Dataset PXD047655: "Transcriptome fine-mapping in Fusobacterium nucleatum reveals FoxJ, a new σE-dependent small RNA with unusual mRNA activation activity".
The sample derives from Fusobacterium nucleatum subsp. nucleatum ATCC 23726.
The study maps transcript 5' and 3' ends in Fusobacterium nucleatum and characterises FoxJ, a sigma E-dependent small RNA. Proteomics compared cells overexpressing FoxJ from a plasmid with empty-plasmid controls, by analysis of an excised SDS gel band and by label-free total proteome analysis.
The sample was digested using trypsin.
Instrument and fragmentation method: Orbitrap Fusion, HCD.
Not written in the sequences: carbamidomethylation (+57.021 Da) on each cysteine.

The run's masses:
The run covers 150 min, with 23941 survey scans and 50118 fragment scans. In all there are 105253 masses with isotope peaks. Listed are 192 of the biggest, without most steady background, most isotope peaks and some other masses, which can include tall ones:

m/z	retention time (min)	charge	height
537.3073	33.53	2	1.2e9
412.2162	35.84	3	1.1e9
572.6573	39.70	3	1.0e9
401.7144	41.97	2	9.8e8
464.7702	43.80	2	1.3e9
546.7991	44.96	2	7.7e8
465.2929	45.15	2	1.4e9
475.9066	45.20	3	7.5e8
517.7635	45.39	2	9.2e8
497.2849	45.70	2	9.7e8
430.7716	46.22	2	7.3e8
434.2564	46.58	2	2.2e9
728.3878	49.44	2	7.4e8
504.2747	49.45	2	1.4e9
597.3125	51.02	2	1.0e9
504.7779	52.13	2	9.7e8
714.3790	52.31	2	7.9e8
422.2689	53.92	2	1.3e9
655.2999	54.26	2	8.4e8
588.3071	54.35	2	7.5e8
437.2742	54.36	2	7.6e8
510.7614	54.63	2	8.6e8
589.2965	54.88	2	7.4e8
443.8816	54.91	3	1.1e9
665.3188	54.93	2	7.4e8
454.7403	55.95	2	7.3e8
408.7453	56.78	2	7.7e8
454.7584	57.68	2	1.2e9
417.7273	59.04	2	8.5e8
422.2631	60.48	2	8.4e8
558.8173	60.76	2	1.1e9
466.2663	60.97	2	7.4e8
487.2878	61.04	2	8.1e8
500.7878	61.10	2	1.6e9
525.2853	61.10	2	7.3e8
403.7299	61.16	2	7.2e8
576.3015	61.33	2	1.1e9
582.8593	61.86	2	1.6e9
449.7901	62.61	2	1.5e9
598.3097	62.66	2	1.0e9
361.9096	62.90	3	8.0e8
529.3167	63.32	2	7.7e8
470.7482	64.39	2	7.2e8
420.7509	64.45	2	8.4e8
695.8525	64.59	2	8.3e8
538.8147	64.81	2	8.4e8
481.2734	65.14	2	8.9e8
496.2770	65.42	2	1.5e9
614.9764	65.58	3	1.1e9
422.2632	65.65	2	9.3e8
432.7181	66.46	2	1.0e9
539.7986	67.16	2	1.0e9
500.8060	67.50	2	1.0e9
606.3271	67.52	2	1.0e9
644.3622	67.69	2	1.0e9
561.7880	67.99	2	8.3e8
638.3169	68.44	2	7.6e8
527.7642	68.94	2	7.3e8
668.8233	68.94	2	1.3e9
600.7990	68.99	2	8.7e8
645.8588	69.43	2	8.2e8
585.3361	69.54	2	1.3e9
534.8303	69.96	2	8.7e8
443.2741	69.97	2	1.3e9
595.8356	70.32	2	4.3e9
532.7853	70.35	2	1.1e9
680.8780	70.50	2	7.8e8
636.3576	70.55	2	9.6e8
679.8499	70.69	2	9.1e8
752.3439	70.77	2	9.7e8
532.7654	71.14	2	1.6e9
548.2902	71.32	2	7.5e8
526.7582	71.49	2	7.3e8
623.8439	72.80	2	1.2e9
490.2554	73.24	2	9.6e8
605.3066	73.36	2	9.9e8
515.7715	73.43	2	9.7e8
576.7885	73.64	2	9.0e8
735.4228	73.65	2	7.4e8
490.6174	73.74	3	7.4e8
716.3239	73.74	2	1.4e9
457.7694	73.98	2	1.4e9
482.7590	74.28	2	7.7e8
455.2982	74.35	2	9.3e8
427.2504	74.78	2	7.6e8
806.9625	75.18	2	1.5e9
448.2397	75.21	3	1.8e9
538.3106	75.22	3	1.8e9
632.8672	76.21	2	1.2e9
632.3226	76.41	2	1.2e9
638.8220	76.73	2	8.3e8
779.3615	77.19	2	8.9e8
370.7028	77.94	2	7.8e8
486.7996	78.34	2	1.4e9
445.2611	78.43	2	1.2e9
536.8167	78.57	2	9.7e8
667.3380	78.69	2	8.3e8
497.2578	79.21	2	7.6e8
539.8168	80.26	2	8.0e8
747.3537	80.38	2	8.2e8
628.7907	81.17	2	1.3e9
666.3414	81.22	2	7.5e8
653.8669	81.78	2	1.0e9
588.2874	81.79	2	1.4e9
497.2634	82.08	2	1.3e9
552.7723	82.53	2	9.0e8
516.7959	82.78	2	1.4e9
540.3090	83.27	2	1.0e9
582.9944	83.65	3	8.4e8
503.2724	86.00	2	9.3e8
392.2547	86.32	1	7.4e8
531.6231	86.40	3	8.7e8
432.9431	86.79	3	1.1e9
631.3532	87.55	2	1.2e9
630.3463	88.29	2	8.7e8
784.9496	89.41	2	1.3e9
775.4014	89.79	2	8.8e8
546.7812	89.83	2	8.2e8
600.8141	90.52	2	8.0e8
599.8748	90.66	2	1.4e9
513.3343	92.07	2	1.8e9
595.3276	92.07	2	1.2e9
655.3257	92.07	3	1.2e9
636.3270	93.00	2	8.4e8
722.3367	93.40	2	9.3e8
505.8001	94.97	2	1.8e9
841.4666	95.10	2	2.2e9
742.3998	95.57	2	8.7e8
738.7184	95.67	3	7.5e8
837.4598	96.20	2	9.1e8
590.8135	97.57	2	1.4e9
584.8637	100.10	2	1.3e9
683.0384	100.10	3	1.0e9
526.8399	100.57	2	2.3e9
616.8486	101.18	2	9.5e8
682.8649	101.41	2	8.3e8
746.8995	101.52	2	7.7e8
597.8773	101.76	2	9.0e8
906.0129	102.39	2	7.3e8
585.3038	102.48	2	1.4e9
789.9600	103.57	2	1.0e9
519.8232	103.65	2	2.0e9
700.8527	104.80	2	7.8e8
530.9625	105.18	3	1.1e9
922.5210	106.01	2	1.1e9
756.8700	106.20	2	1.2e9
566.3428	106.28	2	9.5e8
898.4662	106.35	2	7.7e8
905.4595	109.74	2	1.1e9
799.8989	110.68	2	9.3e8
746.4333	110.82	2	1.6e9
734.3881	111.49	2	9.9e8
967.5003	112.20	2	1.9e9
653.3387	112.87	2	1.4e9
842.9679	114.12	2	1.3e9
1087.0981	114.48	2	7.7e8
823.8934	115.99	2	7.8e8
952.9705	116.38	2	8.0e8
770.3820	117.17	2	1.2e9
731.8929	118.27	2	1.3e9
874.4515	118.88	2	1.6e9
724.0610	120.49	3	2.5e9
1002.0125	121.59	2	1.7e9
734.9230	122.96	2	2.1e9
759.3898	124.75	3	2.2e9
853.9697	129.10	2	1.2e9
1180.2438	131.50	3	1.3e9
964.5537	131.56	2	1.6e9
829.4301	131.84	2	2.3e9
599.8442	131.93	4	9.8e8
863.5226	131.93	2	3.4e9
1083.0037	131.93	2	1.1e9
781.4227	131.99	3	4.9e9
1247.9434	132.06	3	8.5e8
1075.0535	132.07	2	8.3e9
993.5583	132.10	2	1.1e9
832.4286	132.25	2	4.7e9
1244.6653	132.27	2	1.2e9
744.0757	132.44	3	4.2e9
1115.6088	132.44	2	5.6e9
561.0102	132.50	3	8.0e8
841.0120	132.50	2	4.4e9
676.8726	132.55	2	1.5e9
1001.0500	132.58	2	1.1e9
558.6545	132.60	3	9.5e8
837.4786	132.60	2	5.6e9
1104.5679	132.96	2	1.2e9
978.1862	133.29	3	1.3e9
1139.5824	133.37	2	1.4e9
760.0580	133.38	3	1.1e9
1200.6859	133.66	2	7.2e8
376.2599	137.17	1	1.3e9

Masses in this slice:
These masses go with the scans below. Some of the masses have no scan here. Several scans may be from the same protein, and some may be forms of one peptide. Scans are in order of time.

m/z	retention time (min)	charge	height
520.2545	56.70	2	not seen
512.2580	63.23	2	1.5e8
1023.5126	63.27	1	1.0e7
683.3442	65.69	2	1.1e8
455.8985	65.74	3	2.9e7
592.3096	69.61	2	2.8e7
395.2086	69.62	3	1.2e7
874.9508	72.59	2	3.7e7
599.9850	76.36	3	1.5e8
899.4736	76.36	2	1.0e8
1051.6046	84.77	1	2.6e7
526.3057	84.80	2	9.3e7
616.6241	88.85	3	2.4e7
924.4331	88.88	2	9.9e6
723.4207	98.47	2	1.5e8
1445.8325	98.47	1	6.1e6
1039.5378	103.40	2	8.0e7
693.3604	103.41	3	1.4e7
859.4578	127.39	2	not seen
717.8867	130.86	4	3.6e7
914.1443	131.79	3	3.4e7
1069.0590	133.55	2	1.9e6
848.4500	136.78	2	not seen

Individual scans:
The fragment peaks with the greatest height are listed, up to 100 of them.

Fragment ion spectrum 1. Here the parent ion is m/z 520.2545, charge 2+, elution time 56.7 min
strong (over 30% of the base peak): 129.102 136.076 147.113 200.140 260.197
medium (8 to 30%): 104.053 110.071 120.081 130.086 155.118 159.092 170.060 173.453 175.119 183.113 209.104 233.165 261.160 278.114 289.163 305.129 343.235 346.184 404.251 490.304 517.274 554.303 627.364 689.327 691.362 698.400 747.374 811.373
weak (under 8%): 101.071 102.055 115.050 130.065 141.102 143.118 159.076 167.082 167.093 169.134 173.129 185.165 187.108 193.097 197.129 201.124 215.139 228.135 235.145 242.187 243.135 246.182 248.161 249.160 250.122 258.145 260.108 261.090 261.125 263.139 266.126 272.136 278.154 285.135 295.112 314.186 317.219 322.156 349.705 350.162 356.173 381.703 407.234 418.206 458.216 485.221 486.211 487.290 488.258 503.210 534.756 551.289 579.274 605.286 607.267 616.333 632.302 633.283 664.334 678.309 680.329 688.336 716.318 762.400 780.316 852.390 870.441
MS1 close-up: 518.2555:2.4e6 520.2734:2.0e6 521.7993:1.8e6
Proposed peptides: {"GGYAHFM(ox)IK": "high, 99%"}
Fragment annotation: M immonium = 104.053; H immonium = 110.071; b2 = 115.050; F immonium = 120.081; y1-H2O = 129.102; y1-NH3 = 130.086; Y immonium = 136.076; y1 = 147.113; y2-H2O = 242.187; a3 = 250.122; y2 = 260.197; b3 = 278.114; y5-CH4SO^2 = 314.186; y3-CH4SO = 343.235; y5^2 = 346.184; y6-CH4SO^2 = 349.705; internal AHF = 356.173; y6^2 = 381.703; y3 = 407.234; a5 = 458.216; b5 = 486.211; parent-CH4SO^2 = 488.258; y4-CH4SO = 490.304; internal AHFM(ox) = 503.210; y4 = 554.303; a6 = 605.286; y5-CH4SO = 627.364; b6 = 633.283; y5 = 691.362; y6-CH4SO = 698.400; b7-CH4SO = 716.318; y6 = 762.400; b7 = 780.316
Likely interfering peptide: NLMEM(ox)SGIK (2+, m/z 519.75): b2 = 228.135; y3 = 317.219; y4 = 404.251; y5 = 551.289; y6 = 680.329; y7 = 811.373

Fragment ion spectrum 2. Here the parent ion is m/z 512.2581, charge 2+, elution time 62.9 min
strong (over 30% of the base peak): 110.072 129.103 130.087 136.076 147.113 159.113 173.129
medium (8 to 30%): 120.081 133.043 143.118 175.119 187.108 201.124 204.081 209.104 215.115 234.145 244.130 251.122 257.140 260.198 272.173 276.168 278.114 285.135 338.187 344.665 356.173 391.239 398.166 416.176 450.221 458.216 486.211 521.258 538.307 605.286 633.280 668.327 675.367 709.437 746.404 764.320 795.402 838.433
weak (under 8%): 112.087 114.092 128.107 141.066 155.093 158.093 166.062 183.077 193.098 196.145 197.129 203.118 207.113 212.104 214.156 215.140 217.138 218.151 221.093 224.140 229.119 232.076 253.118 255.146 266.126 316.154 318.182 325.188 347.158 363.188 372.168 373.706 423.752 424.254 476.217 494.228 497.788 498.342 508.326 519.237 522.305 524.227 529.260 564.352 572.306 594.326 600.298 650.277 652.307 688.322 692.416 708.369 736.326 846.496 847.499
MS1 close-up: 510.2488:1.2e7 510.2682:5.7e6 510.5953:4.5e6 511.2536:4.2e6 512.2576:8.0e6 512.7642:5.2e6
Compared with scan 1, this peptide measures about 15.99 Da lighter. The peaks in common include scan 1's b3, b5, b6, y1 and y2. Shifted by that mass, divided by the ion's charge: that scan's b7 to 764.320, y3 to 391.239, y4 to 538.307, y5 to 675.367, y5^2 to 338.187.
Proposed peptides: {"GGYAHFMIK": "high, 99%"}
Fragment annotation: H immonium = 110.072; F immonium = 120.081; y1-H2O = 129.103; y1-NH3 = 130.087; Y immonium = 136.076; y1 = 147.113; y2 = 260.198; b3 = 278.114; y5^2 = 338.187; internal AHF = 356.173; internal YAH = 372.168; y6^2 = 373.706; y3 = 391.239; internal HFM = 416.176; a5 = 458.216; b5 = 486.211; internal YAHF = 519.237; internal HFMI = 529.260; y4 = 538.307; a6 = 605.286; b6 = 633.280; y5 = 675.367; a7 = 736.326; y6 = 746.404; b7 = 764.320

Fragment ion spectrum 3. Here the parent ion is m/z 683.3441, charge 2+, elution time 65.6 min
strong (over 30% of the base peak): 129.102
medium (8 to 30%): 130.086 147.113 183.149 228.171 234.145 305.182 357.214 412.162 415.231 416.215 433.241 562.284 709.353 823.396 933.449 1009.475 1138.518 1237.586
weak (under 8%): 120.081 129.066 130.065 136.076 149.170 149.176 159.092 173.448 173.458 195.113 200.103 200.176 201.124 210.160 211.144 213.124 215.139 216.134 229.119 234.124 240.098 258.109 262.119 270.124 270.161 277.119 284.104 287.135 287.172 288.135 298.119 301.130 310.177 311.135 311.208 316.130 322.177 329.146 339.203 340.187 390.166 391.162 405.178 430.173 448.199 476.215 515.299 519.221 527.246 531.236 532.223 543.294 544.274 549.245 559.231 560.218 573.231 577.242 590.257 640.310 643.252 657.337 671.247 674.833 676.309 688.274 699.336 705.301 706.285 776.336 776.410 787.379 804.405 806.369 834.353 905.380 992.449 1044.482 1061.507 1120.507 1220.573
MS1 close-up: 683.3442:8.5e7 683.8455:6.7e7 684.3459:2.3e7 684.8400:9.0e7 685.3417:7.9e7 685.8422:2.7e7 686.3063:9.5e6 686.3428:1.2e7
Proposed peptides: {"KVEWNFEQASK": "high, 99%"}
Fragment annotation: F immonium = 120.081; y1-H2O = 129.102; y1-NH3 = 130.086; y1 = 147.113; W immonium = 159.092; internal QA = 200.103; a2 = 200.176; internal VE-CO = 201.124; b2-H2O = 210.160; b2-NH3 = 211.144; y2-H2O = 216.134; b2 = 228.171; internal VE = 229.119; internal NF-CO = 234.124; y2 = 234.145; internal EQ-H2O = 240.098; internal EQ = 258.109; internal NF = 262.119; internal FE = 277.119; internal QAS = 287.135; y3-H2O = 287.172; internal EW-CO = 288.135; internal EW-H2O = 298.119; internal WN = 301.130; y3 = 305.182; internal EQA-H2O = 311.135; internal EW = 316.130; internal EQA = 329.146; b3-H2O = 339.203; b3-NH3 = 340.187; b3 = 357.214; internal NFE = 391.162; internal FEQ = 405.178; internal EWN-H2O = 412.162; y4-H2O = 415.231; y4-NH3 = 416.215; internal EWN = 430.173; y4 = 433.241; internal WNF = 448.199; internal FEQA = 476.215; a4 = 515.299; internal NFEQ = 519.221; b4 = 543.294; y5-H2O = 544.274; y5 = 562.284; internal EWNF = 577.242; b5-NH3 = 640.310; b5 = 657.337; parent-NH3^2 = 674.833; y6 = 709.353; a6 = 776.410; b6-NH3 = 787.379; b6 = 804.405; y7-NH3 = 806.369; y7 = 823.396; b7 = 933.449; y8-NH3 = 992.449; y8 = 1009.475; b8-NH3 = 1044.482; b8 = 1061.507; y9-H2O = 1120.507; y9 = 1138.518; y10 = 1237.586

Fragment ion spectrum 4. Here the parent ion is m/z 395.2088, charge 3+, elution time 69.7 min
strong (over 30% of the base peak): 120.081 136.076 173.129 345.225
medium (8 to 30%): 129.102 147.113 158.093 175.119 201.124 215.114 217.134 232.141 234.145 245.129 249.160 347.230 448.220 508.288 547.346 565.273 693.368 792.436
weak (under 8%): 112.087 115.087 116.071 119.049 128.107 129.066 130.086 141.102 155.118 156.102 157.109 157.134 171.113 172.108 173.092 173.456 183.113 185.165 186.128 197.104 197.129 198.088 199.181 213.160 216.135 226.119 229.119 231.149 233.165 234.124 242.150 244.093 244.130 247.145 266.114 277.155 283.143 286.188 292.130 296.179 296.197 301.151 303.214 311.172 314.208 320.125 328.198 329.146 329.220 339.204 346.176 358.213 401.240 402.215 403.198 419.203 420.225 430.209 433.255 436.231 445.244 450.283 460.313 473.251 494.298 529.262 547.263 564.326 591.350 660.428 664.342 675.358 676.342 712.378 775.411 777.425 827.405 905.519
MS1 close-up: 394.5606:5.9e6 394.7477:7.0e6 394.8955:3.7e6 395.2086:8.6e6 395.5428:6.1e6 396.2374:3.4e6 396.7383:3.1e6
Proposed peptides: {"DIKN(deam)GFYLGR": "high, 99%"}
Fragment annotation: R-NH3 immonium = 112.087; F immonium = 120.081; Y immonium = 136.076; y1-H2O = 157.109; y1-NH3 = 158.093; internal LG = 171.113; y1 = 175.119; a2 = 201.124; y2-NH3 = 215.114; internal KN(deam)-CO = 216.135; b2 = 229.119; y2 = 232.141; internal KN(deam) = 244.130; internal YL-CO = 249.160; internal YL = 277.155; internal KN(deam)G = 301.151; internal N(deam)GF = 320.125; y3-NH3 = 328.198; a3 = 329.220; b3-H2O = 339.204; y3 = 345.225; internal KN(deam)GF = 448.220; y4 = 508.288; b5 = 529.262; y6 = 712.378; y7 = 827.405

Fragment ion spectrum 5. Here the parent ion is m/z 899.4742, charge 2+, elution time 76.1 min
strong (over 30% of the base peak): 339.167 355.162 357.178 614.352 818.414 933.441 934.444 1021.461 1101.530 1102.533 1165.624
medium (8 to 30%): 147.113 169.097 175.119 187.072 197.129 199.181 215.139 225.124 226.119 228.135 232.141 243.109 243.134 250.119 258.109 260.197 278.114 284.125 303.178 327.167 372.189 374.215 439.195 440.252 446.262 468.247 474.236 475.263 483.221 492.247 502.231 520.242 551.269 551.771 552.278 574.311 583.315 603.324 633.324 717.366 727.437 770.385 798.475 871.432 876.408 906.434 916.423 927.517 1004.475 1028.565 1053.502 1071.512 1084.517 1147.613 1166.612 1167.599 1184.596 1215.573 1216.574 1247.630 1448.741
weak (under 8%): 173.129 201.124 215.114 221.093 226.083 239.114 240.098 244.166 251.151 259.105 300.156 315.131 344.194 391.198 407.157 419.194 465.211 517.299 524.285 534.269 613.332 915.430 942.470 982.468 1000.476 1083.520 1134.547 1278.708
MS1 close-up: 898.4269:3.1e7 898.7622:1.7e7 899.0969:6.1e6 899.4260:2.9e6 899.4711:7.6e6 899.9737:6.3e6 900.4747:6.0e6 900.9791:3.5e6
Proposed peptides: {"EINYIHTEALPAGELK": "high, 99%"}
Fragment annotation: y1 = 147.113; a2 = 215.139; b2-H2O = 225.124; internal PAG = 226.119; internal AGE-H2O = 240.098; b2 = 243.134; internal AGE = 258.109; y2 = 260.197; internal GEL = 300.156; b3-H2O = 339.167; internal PAGE = 355.162; b3 = 357.178; internal INY = 391.198; internal HTEA = 439.195; y4 = 446.262; internal PAGEL = 468.247; a4 = 492.247; b4-H2O = 502.231; y5 = 517.299; b4 = 520.242; y11-H2O^2 = 574.311; y11^2 = 583.315; y6 = 614.352; b5 = 633.324; y7 = 727.437; b6 = 770.385; y8 = 798.475; b7 = 871.432; y9 = 927.517; b8-H2O = 982.468; b8 = 1000.476; y10 = 1028.565; b9-H2O = 1053.502; b9 = 1071.512; y11-H2O = 1147.613; y11 = 1165.624; b10 = 1184.596; y12 = 1278.708

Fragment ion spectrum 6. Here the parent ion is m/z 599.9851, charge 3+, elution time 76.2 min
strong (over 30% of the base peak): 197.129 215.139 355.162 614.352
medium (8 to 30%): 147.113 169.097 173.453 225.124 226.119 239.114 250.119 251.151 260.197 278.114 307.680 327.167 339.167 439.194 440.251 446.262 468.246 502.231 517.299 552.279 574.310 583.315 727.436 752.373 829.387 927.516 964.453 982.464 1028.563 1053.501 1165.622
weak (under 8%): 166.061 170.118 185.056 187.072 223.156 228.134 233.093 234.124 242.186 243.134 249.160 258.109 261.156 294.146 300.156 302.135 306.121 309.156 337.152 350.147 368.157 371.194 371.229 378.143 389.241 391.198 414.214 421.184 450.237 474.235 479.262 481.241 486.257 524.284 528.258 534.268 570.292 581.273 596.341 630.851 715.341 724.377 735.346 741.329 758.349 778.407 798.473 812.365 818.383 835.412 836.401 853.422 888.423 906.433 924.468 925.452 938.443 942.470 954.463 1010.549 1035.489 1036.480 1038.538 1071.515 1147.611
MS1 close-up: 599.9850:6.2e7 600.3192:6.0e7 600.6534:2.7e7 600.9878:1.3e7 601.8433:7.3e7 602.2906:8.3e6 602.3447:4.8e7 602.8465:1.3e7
The same neutral mass as scan 5, at another charge and at about the same time. The peaks in common include scan 5's y5, y6, y7, y8, y9, y10, y11 and y11^2.
Proposed peptides: {"EINYIHTEALPAGELK": "high, 99%"}
Fragment annotation: y1 = 147.113; internal PA = 169.097; internal GE = 187.072; a2 = 215.139; internal IH-CO = 223.156; b2-H2O = 225.124; internal PAG = 226.119; internal IN = 228.134; internal HT = 239.114; y2-H2O = 242.186; b2 = 243.134; internal NY-CO = 250.119; internal IH = 251.151; internal AGE = 258.109; y2 = 260.197; internal NY = 278.114; internal GEL = 300.156; internal TEA = 302.135; y6^2 = 307.680; b3-H2O = 339.167; internal HTE-H2O = 350.147; internal PAGE = 355.162; internal HTE = 368.157; internal AGEL = 371.194; y3-H2O = 371.229; y3 = 389.241; internal INY = 391.198; internal YIH = 414.214; internal HTEA = 439.194; y4 = 446.262; internal PAGEL = 468.246; internal IHTE = 481.241; b4-H2O = 502.231; y5 = 517.299; internal NYIH = 528.258; y11-H2O^2 = 574.310; y11^2 = 583.315; y6-H2O = 596.341; y6 = 614.352; y12-H2O^2 = 630.851; y7 = 727.436; b6-H2O = 752.373; y14^2 = 778.407; y8 = 798.473; b7-H2O = 853.422; y9 = 927.516; b8-H2O = 982.464; y10-H2O = 1010.549; y10 = 1028.563; b9-H2O = 1053.501; b9 = 1071.515; y11-H2O = 1147.611; y11 = 1165.622

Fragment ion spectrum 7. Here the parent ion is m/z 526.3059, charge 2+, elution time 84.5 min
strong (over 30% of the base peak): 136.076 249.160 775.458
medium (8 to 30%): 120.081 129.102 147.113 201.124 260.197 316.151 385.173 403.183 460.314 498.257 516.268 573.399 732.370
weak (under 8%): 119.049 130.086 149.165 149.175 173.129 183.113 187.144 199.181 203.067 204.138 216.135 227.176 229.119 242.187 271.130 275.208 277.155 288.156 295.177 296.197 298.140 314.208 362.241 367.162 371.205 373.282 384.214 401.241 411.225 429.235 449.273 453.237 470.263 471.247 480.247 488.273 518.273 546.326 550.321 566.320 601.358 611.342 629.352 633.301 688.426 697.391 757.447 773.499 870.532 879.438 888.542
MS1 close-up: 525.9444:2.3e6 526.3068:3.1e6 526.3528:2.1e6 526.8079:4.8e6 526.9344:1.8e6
Proposed peptides: {"YISDISLLK": "high, 99%"}
Fragment annotation: y1-H2O = 129.102; y1-NH3 = 130.086; Y immonium = 136.076; y1 = 147.113; internal IS-CO = 173.129; internal IS-H2O = 183.113; internal LL-CO = 199.181; internal IS = 201.124; internal SD = 203.067; internal LL = 227.176; internal DI = 229.119; y2-H2O = 242.187; a2 = 249.160; y2 = 260.197; b2 = 277.155; internal ISL-H2O = 296.197; internal ISD-H2O = 298.140; internal ISL = 314.208; internal ISD = 316.151; y3 = 373.282; internal SDIS = 403.183; internal ISDI = 429.235; y4 = 460.314; y5 = 573.399; y6 = 688.426; y7-H2O = 757.447; y7 = 775.458; y8-H2O = 870.532; y8 = 888.542

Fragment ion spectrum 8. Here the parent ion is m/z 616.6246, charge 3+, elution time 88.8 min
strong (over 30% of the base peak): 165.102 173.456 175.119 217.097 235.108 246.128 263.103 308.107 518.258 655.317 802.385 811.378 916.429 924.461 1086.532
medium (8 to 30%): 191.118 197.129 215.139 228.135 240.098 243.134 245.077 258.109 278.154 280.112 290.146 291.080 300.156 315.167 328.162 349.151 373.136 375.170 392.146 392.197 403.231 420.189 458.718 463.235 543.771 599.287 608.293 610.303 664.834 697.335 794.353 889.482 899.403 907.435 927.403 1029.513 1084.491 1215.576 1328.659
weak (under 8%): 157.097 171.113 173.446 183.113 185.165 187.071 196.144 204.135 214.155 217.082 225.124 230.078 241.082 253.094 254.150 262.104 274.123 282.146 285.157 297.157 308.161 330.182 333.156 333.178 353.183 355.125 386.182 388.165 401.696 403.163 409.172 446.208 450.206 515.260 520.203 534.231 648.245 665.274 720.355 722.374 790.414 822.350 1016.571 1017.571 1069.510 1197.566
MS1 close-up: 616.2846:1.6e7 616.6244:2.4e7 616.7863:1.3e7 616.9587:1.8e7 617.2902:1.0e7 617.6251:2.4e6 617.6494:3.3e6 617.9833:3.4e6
Proposed peptides: {"FDEQLEGINFHDIDR": "high, 99%"}
Fragment annotation: y1 = 175.119; a2 = 235.108; b2 = 263.103; internal LEG-H2O = 282.146; internal GIN = 285.157; y2 = 290.146; internal LEG = 300.156; y5^2 = 328.162; internal DEQ-H2O = 355.125; internal DEQ = 373.136; b3 = 392.146; y6^2 = 401.696; y3 = 403.231; y7-NH3^2 = 450.206; y7^2 = 458.718; y8^2 = 515.260; y4 = 518.258; b4 = 520.203; y9^2 = 543.771; y10-H2O^2 = 599.287; y10^2 = 608.293; y5 = 655.317; y11^2 = 664.834; y12-NH3^2 = 720.355; y6 = 802.385; y7-NH3 = 899.403; y7 = 916.429; y8 = 1029.513; y9-NH3 = 1069.510; y9 = 1086.532; y10-H2O = 1197.566; y10 = 1215.576; y11 = 1328.659

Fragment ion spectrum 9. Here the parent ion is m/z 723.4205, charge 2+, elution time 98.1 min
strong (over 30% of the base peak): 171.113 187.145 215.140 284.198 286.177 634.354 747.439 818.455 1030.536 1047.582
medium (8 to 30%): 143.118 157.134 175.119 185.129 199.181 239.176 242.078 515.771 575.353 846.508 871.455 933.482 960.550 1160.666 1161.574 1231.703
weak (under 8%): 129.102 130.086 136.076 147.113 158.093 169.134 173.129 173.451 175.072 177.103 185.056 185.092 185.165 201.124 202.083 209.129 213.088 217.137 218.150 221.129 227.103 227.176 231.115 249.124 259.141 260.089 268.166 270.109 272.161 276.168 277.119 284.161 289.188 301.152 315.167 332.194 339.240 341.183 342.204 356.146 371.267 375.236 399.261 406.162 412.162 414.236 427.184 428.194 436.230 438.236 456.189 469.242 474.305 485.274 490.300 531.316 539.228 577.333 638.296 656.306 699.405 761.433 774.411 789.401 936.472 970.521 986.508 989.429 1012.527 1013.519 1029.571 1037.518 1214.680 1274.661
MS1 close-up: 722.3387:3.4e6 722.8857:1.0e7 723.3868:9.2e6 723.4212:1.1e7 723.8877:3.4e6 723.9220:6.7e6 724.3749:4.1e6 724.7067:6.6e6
Proposed peptides: {"TLAISNVLGSTITR": "high, 99%"}
Fragment annotation: internal LA-CO = 157.134; y1-NH3 = 158.093; internal IS-CO = 173.129; y1 = 175.119; internal LA = 185.129; a2 = 187.145; internal IS = 201.124; internal SN = 202.083; b2 = 215.140; y2-NH3 = 259.141; b3-H2O = 268.166; internal AIS = 272.161; y2 = 276.168; b3 = 286.177; internal SNV = 301.152; internal ISN = 315.167; a4 = 371.267; b4 = 399.261; internal ISNV = 414.236; y4 = 490.300; y5 = 577.333; y6 = 634.354; b7 = 699.405; y7 = 747.439; y8 = 846.508; y9 = 960.550; y10-H2O = 1029.571; y10 = 1047.582; y11 = 1160.666; y12-NH3 = 1214.680; y12 = 1231.703
Likely interfering peptide: VAIMPDGWTVVTR (2+, m/z 722.89): b2 = 171.113; b3 = 284.198; y3 = 375.236; y4 = 474.305; y5 = 575.353; y6 = 761.433; y7 = 818.455; y8 = 933.482; y9 = 1030.536; y10 = 1161.574; y11 = 1274.661

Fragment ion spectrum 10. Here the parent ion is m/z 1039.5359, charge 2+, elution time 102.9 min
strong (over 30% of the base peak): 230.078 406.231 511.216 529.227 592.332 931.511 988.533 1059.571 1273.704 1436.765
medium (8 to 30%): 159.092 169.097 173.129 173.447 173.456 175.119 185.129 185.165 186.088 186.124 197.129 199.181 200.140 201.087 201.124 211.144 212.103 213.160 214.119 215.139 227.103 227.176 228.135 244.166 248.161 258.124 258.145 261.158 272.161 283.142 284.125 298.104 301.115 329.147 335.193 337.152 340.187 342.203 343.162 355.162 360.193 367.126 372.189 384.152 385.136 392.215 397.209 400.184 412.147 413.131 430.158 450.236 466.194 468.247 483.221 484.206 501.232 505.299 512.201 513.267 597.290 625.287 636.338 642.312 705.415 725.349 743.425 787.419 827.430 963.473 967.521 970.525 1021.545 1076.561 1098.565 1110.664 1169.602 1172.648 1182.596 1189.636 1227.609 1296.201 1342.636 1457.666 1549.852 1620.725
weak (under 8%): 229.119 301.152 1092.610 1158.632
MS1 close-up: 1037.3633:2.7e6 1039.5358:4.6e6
Proposed peptides: {"EADNVIYTLAGPEISVASTK": "high, 99%"}
Fragment annotation: internal IS-CO = 173.129; internal LA = 185.129; internal VI-CO = 185.165; internal NV-CO = 186.124; internal TL-H2O = 197.129; b2 = 201.087; internal IS = 201.124; internal VI = 213.160; internal NV = 214.119; internal TL = 215.139; internal PE = 227.103; internal DN = 230.078; y2 = 248.161; internal SVA = 258.145; internal GPE = 284.125; b3-H2O = 298.104; internal ADN = 301.115; internal DNV = 329.147; y3 = 335.193; internal PEI = 340.187; internal AGPE = 355.162; internal GPEI = 397.209; internal ADNV = 400.184; y4 = 406.231; b4-H2O = 412.147; b4-NH3 = 413.131; b4 = 430.158; a5 = 501.232; y5 = 505.299; b5-H2O = 511.216; b5-NH3 = 512.201; b5 = 529.227; y6 = 592.332; b6-NH3 = 625.287; b6 = 642.312; y7 = 705.415; y9 = 931.511; y10-H2O = 970.525; y10 = 988.533; y11 = 1059.571; y12 = 1172.648; y13 = 1273.704; y14 = 1436.765; y15 = 1549.852

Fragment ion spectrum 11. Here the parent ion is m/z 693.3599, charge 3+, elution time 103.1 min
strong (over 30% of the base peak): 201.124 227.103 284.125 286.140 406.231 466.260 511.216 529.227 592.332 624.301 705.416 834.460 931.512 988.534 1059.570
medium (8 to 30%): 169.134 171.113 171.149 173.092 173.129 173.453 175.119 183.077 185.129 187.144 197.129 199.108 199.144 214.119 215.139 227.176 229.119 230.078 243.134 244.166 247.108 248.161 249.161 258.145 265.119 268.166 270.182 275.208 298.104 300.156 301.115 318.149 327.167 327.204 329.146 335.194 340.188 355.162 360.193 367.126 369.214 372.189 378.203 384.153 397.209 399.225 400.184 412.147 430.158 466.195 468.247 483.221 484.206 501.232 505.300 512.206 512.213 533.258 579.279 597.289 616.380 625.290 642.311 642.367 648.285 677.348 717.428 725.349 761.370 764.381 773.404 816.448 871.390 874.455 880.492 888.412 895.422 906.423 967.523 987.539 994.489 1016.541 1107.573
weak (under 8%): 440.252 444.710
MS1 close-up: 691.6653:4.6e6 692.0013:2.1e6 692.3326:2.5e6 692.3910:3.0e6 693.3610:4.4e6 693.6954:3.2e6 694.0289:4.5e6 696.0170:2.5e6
The same neutral mass as scan 10, at another charge and at about the same time. The peaks in common include that scan's y3, y4, y5, y6, y7, y9, y10 and y11.
Proposed peptides: {"EADNVIYTLAGPEISVASTK": "high, 99%"}
Fragment annotation: internal VA = 171.113; a2 = 173.092; internal IS-CO = 173.129; b2-H2O = 183.077; internal LA = 185.129; internal TL-CO = 187.144; internal TL-H2O = 197.129; internal PE-CO = 199.108; internal IS = 201.124; internal NV = 214.119; internal TL = 215.139; internal PE = 227.103; internal DN = 230.078; internal EI = 243.134; internal YT-H2O = 247.108; y2 = 248.161; internal SVA = 258.145; internal YT = 265.119; internal GPE = 284.125; b3-H2O = 298.104; internal ADN = 301.115; internal NVI = 327.204; internal DNV = 329.146; y3 = 335.194; internal PEI = 340.188; internal AGPE = 355.162; internal IYT-H2O = 360.193; internal IYT = 378.203; internal GPEI = 397.209; internal ADNV = 400.184; y4 = 406.231; b4-H2O = 412.147; b4 = 430.158; y9^2 = 466.260; a5 = 501.232; y5 = 505.300; b5-H2O = 511.216; b5 = 529.227; y6 = 592.332; b6-H2O = 624.301; b6-NH3 = 625.290; b6 = 642.311; y7 = 705.416; y8-H2O = 816.448; y8 = 834.460; b8-H2O = 888.412; b8 = 906.423; y9 = 931.512; y10 = 988.534; y11 = 1059.570

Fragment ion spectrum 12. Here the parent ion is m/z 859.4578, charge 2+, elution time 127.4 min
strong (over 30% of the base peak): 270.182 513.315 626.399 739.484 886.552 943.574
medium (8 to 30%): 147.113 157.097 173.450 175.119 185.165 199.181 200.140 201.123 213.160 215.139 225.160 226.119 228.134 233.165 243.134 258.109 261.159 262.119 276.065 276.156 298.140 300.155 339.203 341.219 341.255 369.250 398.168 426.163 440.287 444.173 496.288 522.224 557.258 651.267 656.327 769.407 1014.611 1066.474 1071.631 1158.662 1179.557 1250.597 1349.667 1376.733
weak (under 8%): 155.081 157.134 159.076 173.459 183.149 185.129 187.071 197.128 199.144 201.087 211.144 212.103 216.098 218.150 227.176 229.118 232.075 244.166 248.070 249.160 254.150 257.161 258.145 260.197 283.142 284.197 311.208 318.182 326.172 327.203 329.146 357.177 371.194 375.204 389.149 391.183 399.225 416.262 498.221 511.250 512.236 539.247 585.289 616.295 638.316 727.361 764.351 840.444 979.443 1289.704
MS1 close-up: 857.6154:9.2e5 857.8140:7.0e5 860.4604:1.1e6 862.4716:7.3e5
Proposed peptides: {"GVLVVAISTNLEMDEK": "high, 99%"}
Fragment annotation: y1 = 147.113; b2 = 157.097; y2-H2O = 258.145; b3 = 270.182; y2 = 276.156; a4 = 341.255; b4 = 369.250; y3 = 391.183; y4 = 522.224; y5 = 651.267; y6 = 764.351; y8 = 979.443; y9 = 1066.474; y10 = 1179.557; y11 = 1250.597; y12 = 1349.667

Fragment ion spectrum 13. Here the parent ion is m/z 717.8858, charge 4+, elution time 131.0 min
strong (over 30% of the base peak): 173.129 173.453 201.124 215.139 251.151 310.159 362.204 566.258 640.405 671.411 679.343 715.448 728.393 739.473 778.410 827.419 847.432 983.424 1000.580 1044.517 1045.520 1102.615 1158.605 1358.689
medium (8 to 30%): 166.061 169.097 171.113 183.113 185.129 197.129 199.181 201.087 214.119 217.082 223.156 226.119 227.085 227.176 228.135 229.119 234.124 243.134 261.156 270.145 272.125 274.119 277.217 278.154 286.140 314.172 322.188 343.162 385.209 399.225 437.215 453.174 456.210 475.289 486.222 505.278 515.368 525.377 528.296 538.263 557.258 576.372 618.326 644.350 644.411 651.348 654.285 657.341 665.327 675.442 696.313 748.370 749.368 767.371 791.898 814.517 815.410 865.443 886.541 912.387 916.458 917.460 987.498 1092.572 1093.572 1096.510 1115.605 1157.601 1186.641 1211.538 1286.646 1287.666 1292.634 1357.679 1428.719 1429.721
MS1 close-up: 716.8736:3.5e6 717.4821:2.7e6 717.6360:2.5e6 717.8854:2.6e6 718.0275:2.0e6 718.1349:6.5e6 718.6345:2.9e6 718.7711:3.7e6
Proposed peptides: {"KLLGIDVFTDIASEFRYNDPVITNK": "high, 99%"}
Fragment annotation: y2 = 261.156; y3 = 362.204; y7-NH3^2 = 385.209; y4 = 475.289; b5 = 525.377; b6 = 640.405; y6 = 671.411; b7 = 739.473; y13^2 = 791.898; y14^2 = 827.419; b8 = 886.541; b10 = 1102.615

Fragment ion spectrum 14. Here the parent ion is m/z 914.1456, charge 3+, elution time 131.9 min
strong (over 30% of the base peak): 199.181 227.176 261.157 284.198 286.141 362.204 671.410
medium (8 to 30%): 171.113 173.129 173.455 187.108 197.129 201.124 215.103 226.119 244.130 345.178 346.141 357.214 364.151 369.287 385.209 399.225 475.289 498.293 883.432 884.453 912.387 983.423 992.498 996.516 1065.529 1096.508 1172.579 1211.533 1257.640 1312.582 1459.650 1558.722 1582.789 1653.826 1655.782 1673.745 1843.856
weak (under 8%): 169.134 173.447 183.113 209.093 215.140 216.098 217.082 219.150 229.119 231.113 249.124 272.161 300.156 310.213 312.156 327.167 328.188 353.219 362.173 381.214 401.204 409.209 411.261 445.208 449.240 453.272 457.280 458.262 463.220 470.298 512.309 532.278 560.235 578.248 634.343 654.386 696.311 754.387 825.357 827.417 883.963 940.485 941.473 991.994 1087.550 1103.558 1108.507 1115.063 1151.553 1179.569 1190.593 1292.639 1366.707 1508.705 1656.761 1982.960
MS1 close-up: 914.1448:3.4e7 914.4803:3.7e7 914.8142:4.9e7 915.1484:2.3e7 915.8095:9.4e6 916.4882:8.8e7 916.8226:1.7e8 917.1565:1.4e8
Relative to scan 13, this peptide measures about 128.10 Da lighter. Shared peaks include that scan's y2, y3, y4, y6 and y14^2. Moved by the same mass: scan 13's b6 to 512.309 (b5 here).
Proposed peptides: {"LLGIDVFTDIASEFRYNDPVITNK": "high, 99%"}
Fragment annotation: internal PV-CO = 169.134; internal LG = 171.113; internal DV-CO = 187.108; internal PV = 197.129; a2 = 199.181; internal ID-CO = 201.124; internal DV = 215.103; internal IT = 215.140; internal TN = 216.098; internal TD = 217.082; b2 = 227.176; internal ID = 229.119; internal FT-H2O = 231.113; y2-NH3 = 244.130; internal FT = 249.124; y2 = 261.157; internal IAS = 272.161; b3 = 284.198; internal GID = 286.141; internal DIA = 300.156; internal PVI = 310.213; internal DPV = 312.156; internal IDV = 328.188; y3-NH3 = 345.178; internal FTD-H2O = 346.141; internal DVF = 362.173; y3 = 362.204; internal FTD = 364.151; y7-NH3^2 = 385.209; internal LGID = 399.225; internal TDIA = 401.204; internal PVIT = 411.261; y4-H2O = 457.280; y4-NH3 = 458.262; internal DVFT = 463.220; y4 = 475.289; b5 = 512.309; y9^2 = 532.278; y6-NH3 = 654.386; y6 = 671.410; y14^2 = 827.417; y15^2 = 883.963; y16^2 = 941.473; y17^2 = 991.994; y17^2 13C = 992.498; y18^2 = 1065.529; y19^2 = 1115.063; y20^2 = 1172.579; y22^2 = 1257.640; y11 = 1366.707; y13 = 1582.789; y14 = 1653.826

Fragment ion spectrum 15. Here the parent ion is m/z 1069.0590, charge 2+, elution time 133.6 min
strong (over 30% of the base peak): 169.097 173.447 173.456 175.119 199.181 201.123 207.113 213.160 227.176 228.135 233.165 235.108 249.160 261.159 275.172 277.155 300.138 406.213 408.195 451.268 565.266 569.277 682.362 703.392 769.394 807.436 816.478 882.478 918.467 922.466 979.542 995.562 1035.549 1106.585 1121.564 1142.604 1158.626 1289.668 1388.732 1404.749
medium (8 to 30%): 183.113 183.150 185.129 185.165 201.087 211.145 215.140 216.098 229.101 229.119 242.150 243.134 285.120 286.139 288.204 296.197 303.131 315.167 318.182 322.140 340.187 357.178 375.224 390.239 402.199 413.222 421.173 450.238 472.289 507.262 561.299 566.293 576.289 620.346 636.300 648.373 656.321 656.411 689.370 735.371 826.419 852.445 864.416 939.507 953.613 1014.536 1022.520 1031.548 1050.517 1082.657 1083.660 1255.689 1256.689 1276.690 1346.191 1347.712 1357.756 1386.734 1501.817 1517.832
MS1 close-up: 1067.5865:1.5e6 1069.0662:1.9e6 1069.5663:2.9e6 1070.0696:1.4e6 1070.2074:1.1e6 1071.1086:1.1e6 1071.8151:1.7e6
Proposed peptides: {"AYSSQVLVMYLLSLYMGAK": "high, 99%"}
Fragment annotation: y2-NH3 = 201.123; a2 = 207.113; b2 = 235.108; y3 = 275.172; internal SSQ-H2O = 285.120; internal SSQ = 303.131; internal SQV = 315.167; b3 = 322.140; internal YLL = 390.239; internal SSQV = 402.199; y4 = 406.213; internal MYL = 408.195; internal LVMY = 507.262; y5 = 569.277; b6 = 636.300; y6 = 682.362; y7 = 769.394; y8 = 882.478; y9 = 995.562; y10 = 1158.626; y11 = 1289.668; y12 = 1388.732; y13 = 1501.817
Likely interfering peptide: FLGYEAVLNVEEALTILDK (2+, m/z 1069.07): b2 = 261.159; b3 = 318.182; y3 = 375.224; b10 = 1106.585; y12 = 1357.756

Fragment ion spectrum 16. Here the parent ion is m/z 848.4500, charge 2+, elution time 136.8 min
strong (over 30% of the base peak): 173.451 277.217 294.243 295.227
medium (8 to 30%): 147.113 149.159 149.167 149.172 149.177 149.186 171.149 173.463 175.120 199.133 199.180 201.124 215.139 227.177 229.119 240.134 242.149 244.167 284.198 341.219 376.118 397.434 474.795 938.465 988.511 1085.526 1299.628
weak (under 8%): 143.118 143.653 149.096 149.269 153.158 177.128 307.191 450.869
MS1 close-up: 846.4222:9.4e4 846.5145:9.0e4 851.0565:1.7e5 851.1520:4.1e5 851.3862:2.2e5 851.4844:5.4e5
Proposed peptides: {"LLGIDVFTDIASEFR": "fairly high, 90%"}
Fragment annotation: y1 = 175.120; a2 = 199.180; b2 = 227.177; b3 = 284.198; y8 = 938.465; y9 = 1085.526; y11 = 1299.628

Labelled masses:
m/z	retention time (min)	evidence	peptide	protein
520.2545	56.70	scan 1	GGYAHFM(ox)IK	glmS
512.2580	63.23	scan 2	GGYAHFMIK	glmS
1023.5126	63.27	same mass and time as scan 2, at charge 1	GGYAHFMIK	glmS
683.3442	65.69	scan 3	KVEWNFEQASK	glmS
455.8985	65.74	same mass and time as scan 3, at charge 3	KVEWNFEQASK	glmS
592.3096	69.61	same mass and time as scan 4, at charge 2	DIKN(deam)GFYLGR	glmS
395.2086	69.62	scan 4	DIKN(deam)GFYLGR	glmS
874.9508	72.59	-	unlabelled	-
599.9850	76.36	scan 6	EINYIHTEALPAGELK	glmS
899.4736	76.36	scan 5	EINYIHTEALPAGELK	glmS
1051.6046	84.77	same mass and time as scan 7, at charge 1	YISDISLLK	glmS
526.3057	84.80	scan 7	YISDISLLK	glmS
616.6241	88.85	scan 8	FDEQLEGINFHDIDR	glmS
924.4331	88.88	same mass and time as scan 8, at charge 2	FDEQLEGINFHDIDR	glmS
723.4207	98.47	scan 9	TLAISNVLGSTITR	glmS
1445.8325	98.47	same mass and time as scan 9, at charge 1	TLAISNVLGSTITR	glmS
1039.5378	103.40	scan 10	EADNVIYTLAGPEISVASTK	glmS
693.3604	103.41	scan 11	EADNVIYTLAGPEISVASTK	glmS
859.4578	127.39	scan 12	GVLVVAISTNLEMDEK	glmS
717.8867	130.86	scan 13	KLLGIDVFTDIASEFRYNDPVITNK	glmS
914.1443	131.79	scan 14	LLGIDVFTDIASEFRYNDPVITNK	glmS
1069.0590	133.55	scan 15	AYSSQVLVMYLLSLYMGAK	glmS
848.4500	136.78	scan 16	LLGIDVFTDIASEFR	glmS

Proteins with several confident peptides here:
- Scans 1, 2, 3, 4, 5, 6, 7, 8, 9, 10, 11, 12, 13, 14, 15 and 16: 13 peptides of Glutamine--fructose-6-phosphate aminotransferase [isomerizing] (glmS, Q8RG65). These scans cover residues 236-255, 280-294, 316-340, 369-421, 433-441, 463-472, 488-503 and 513-528 of its 607 residues.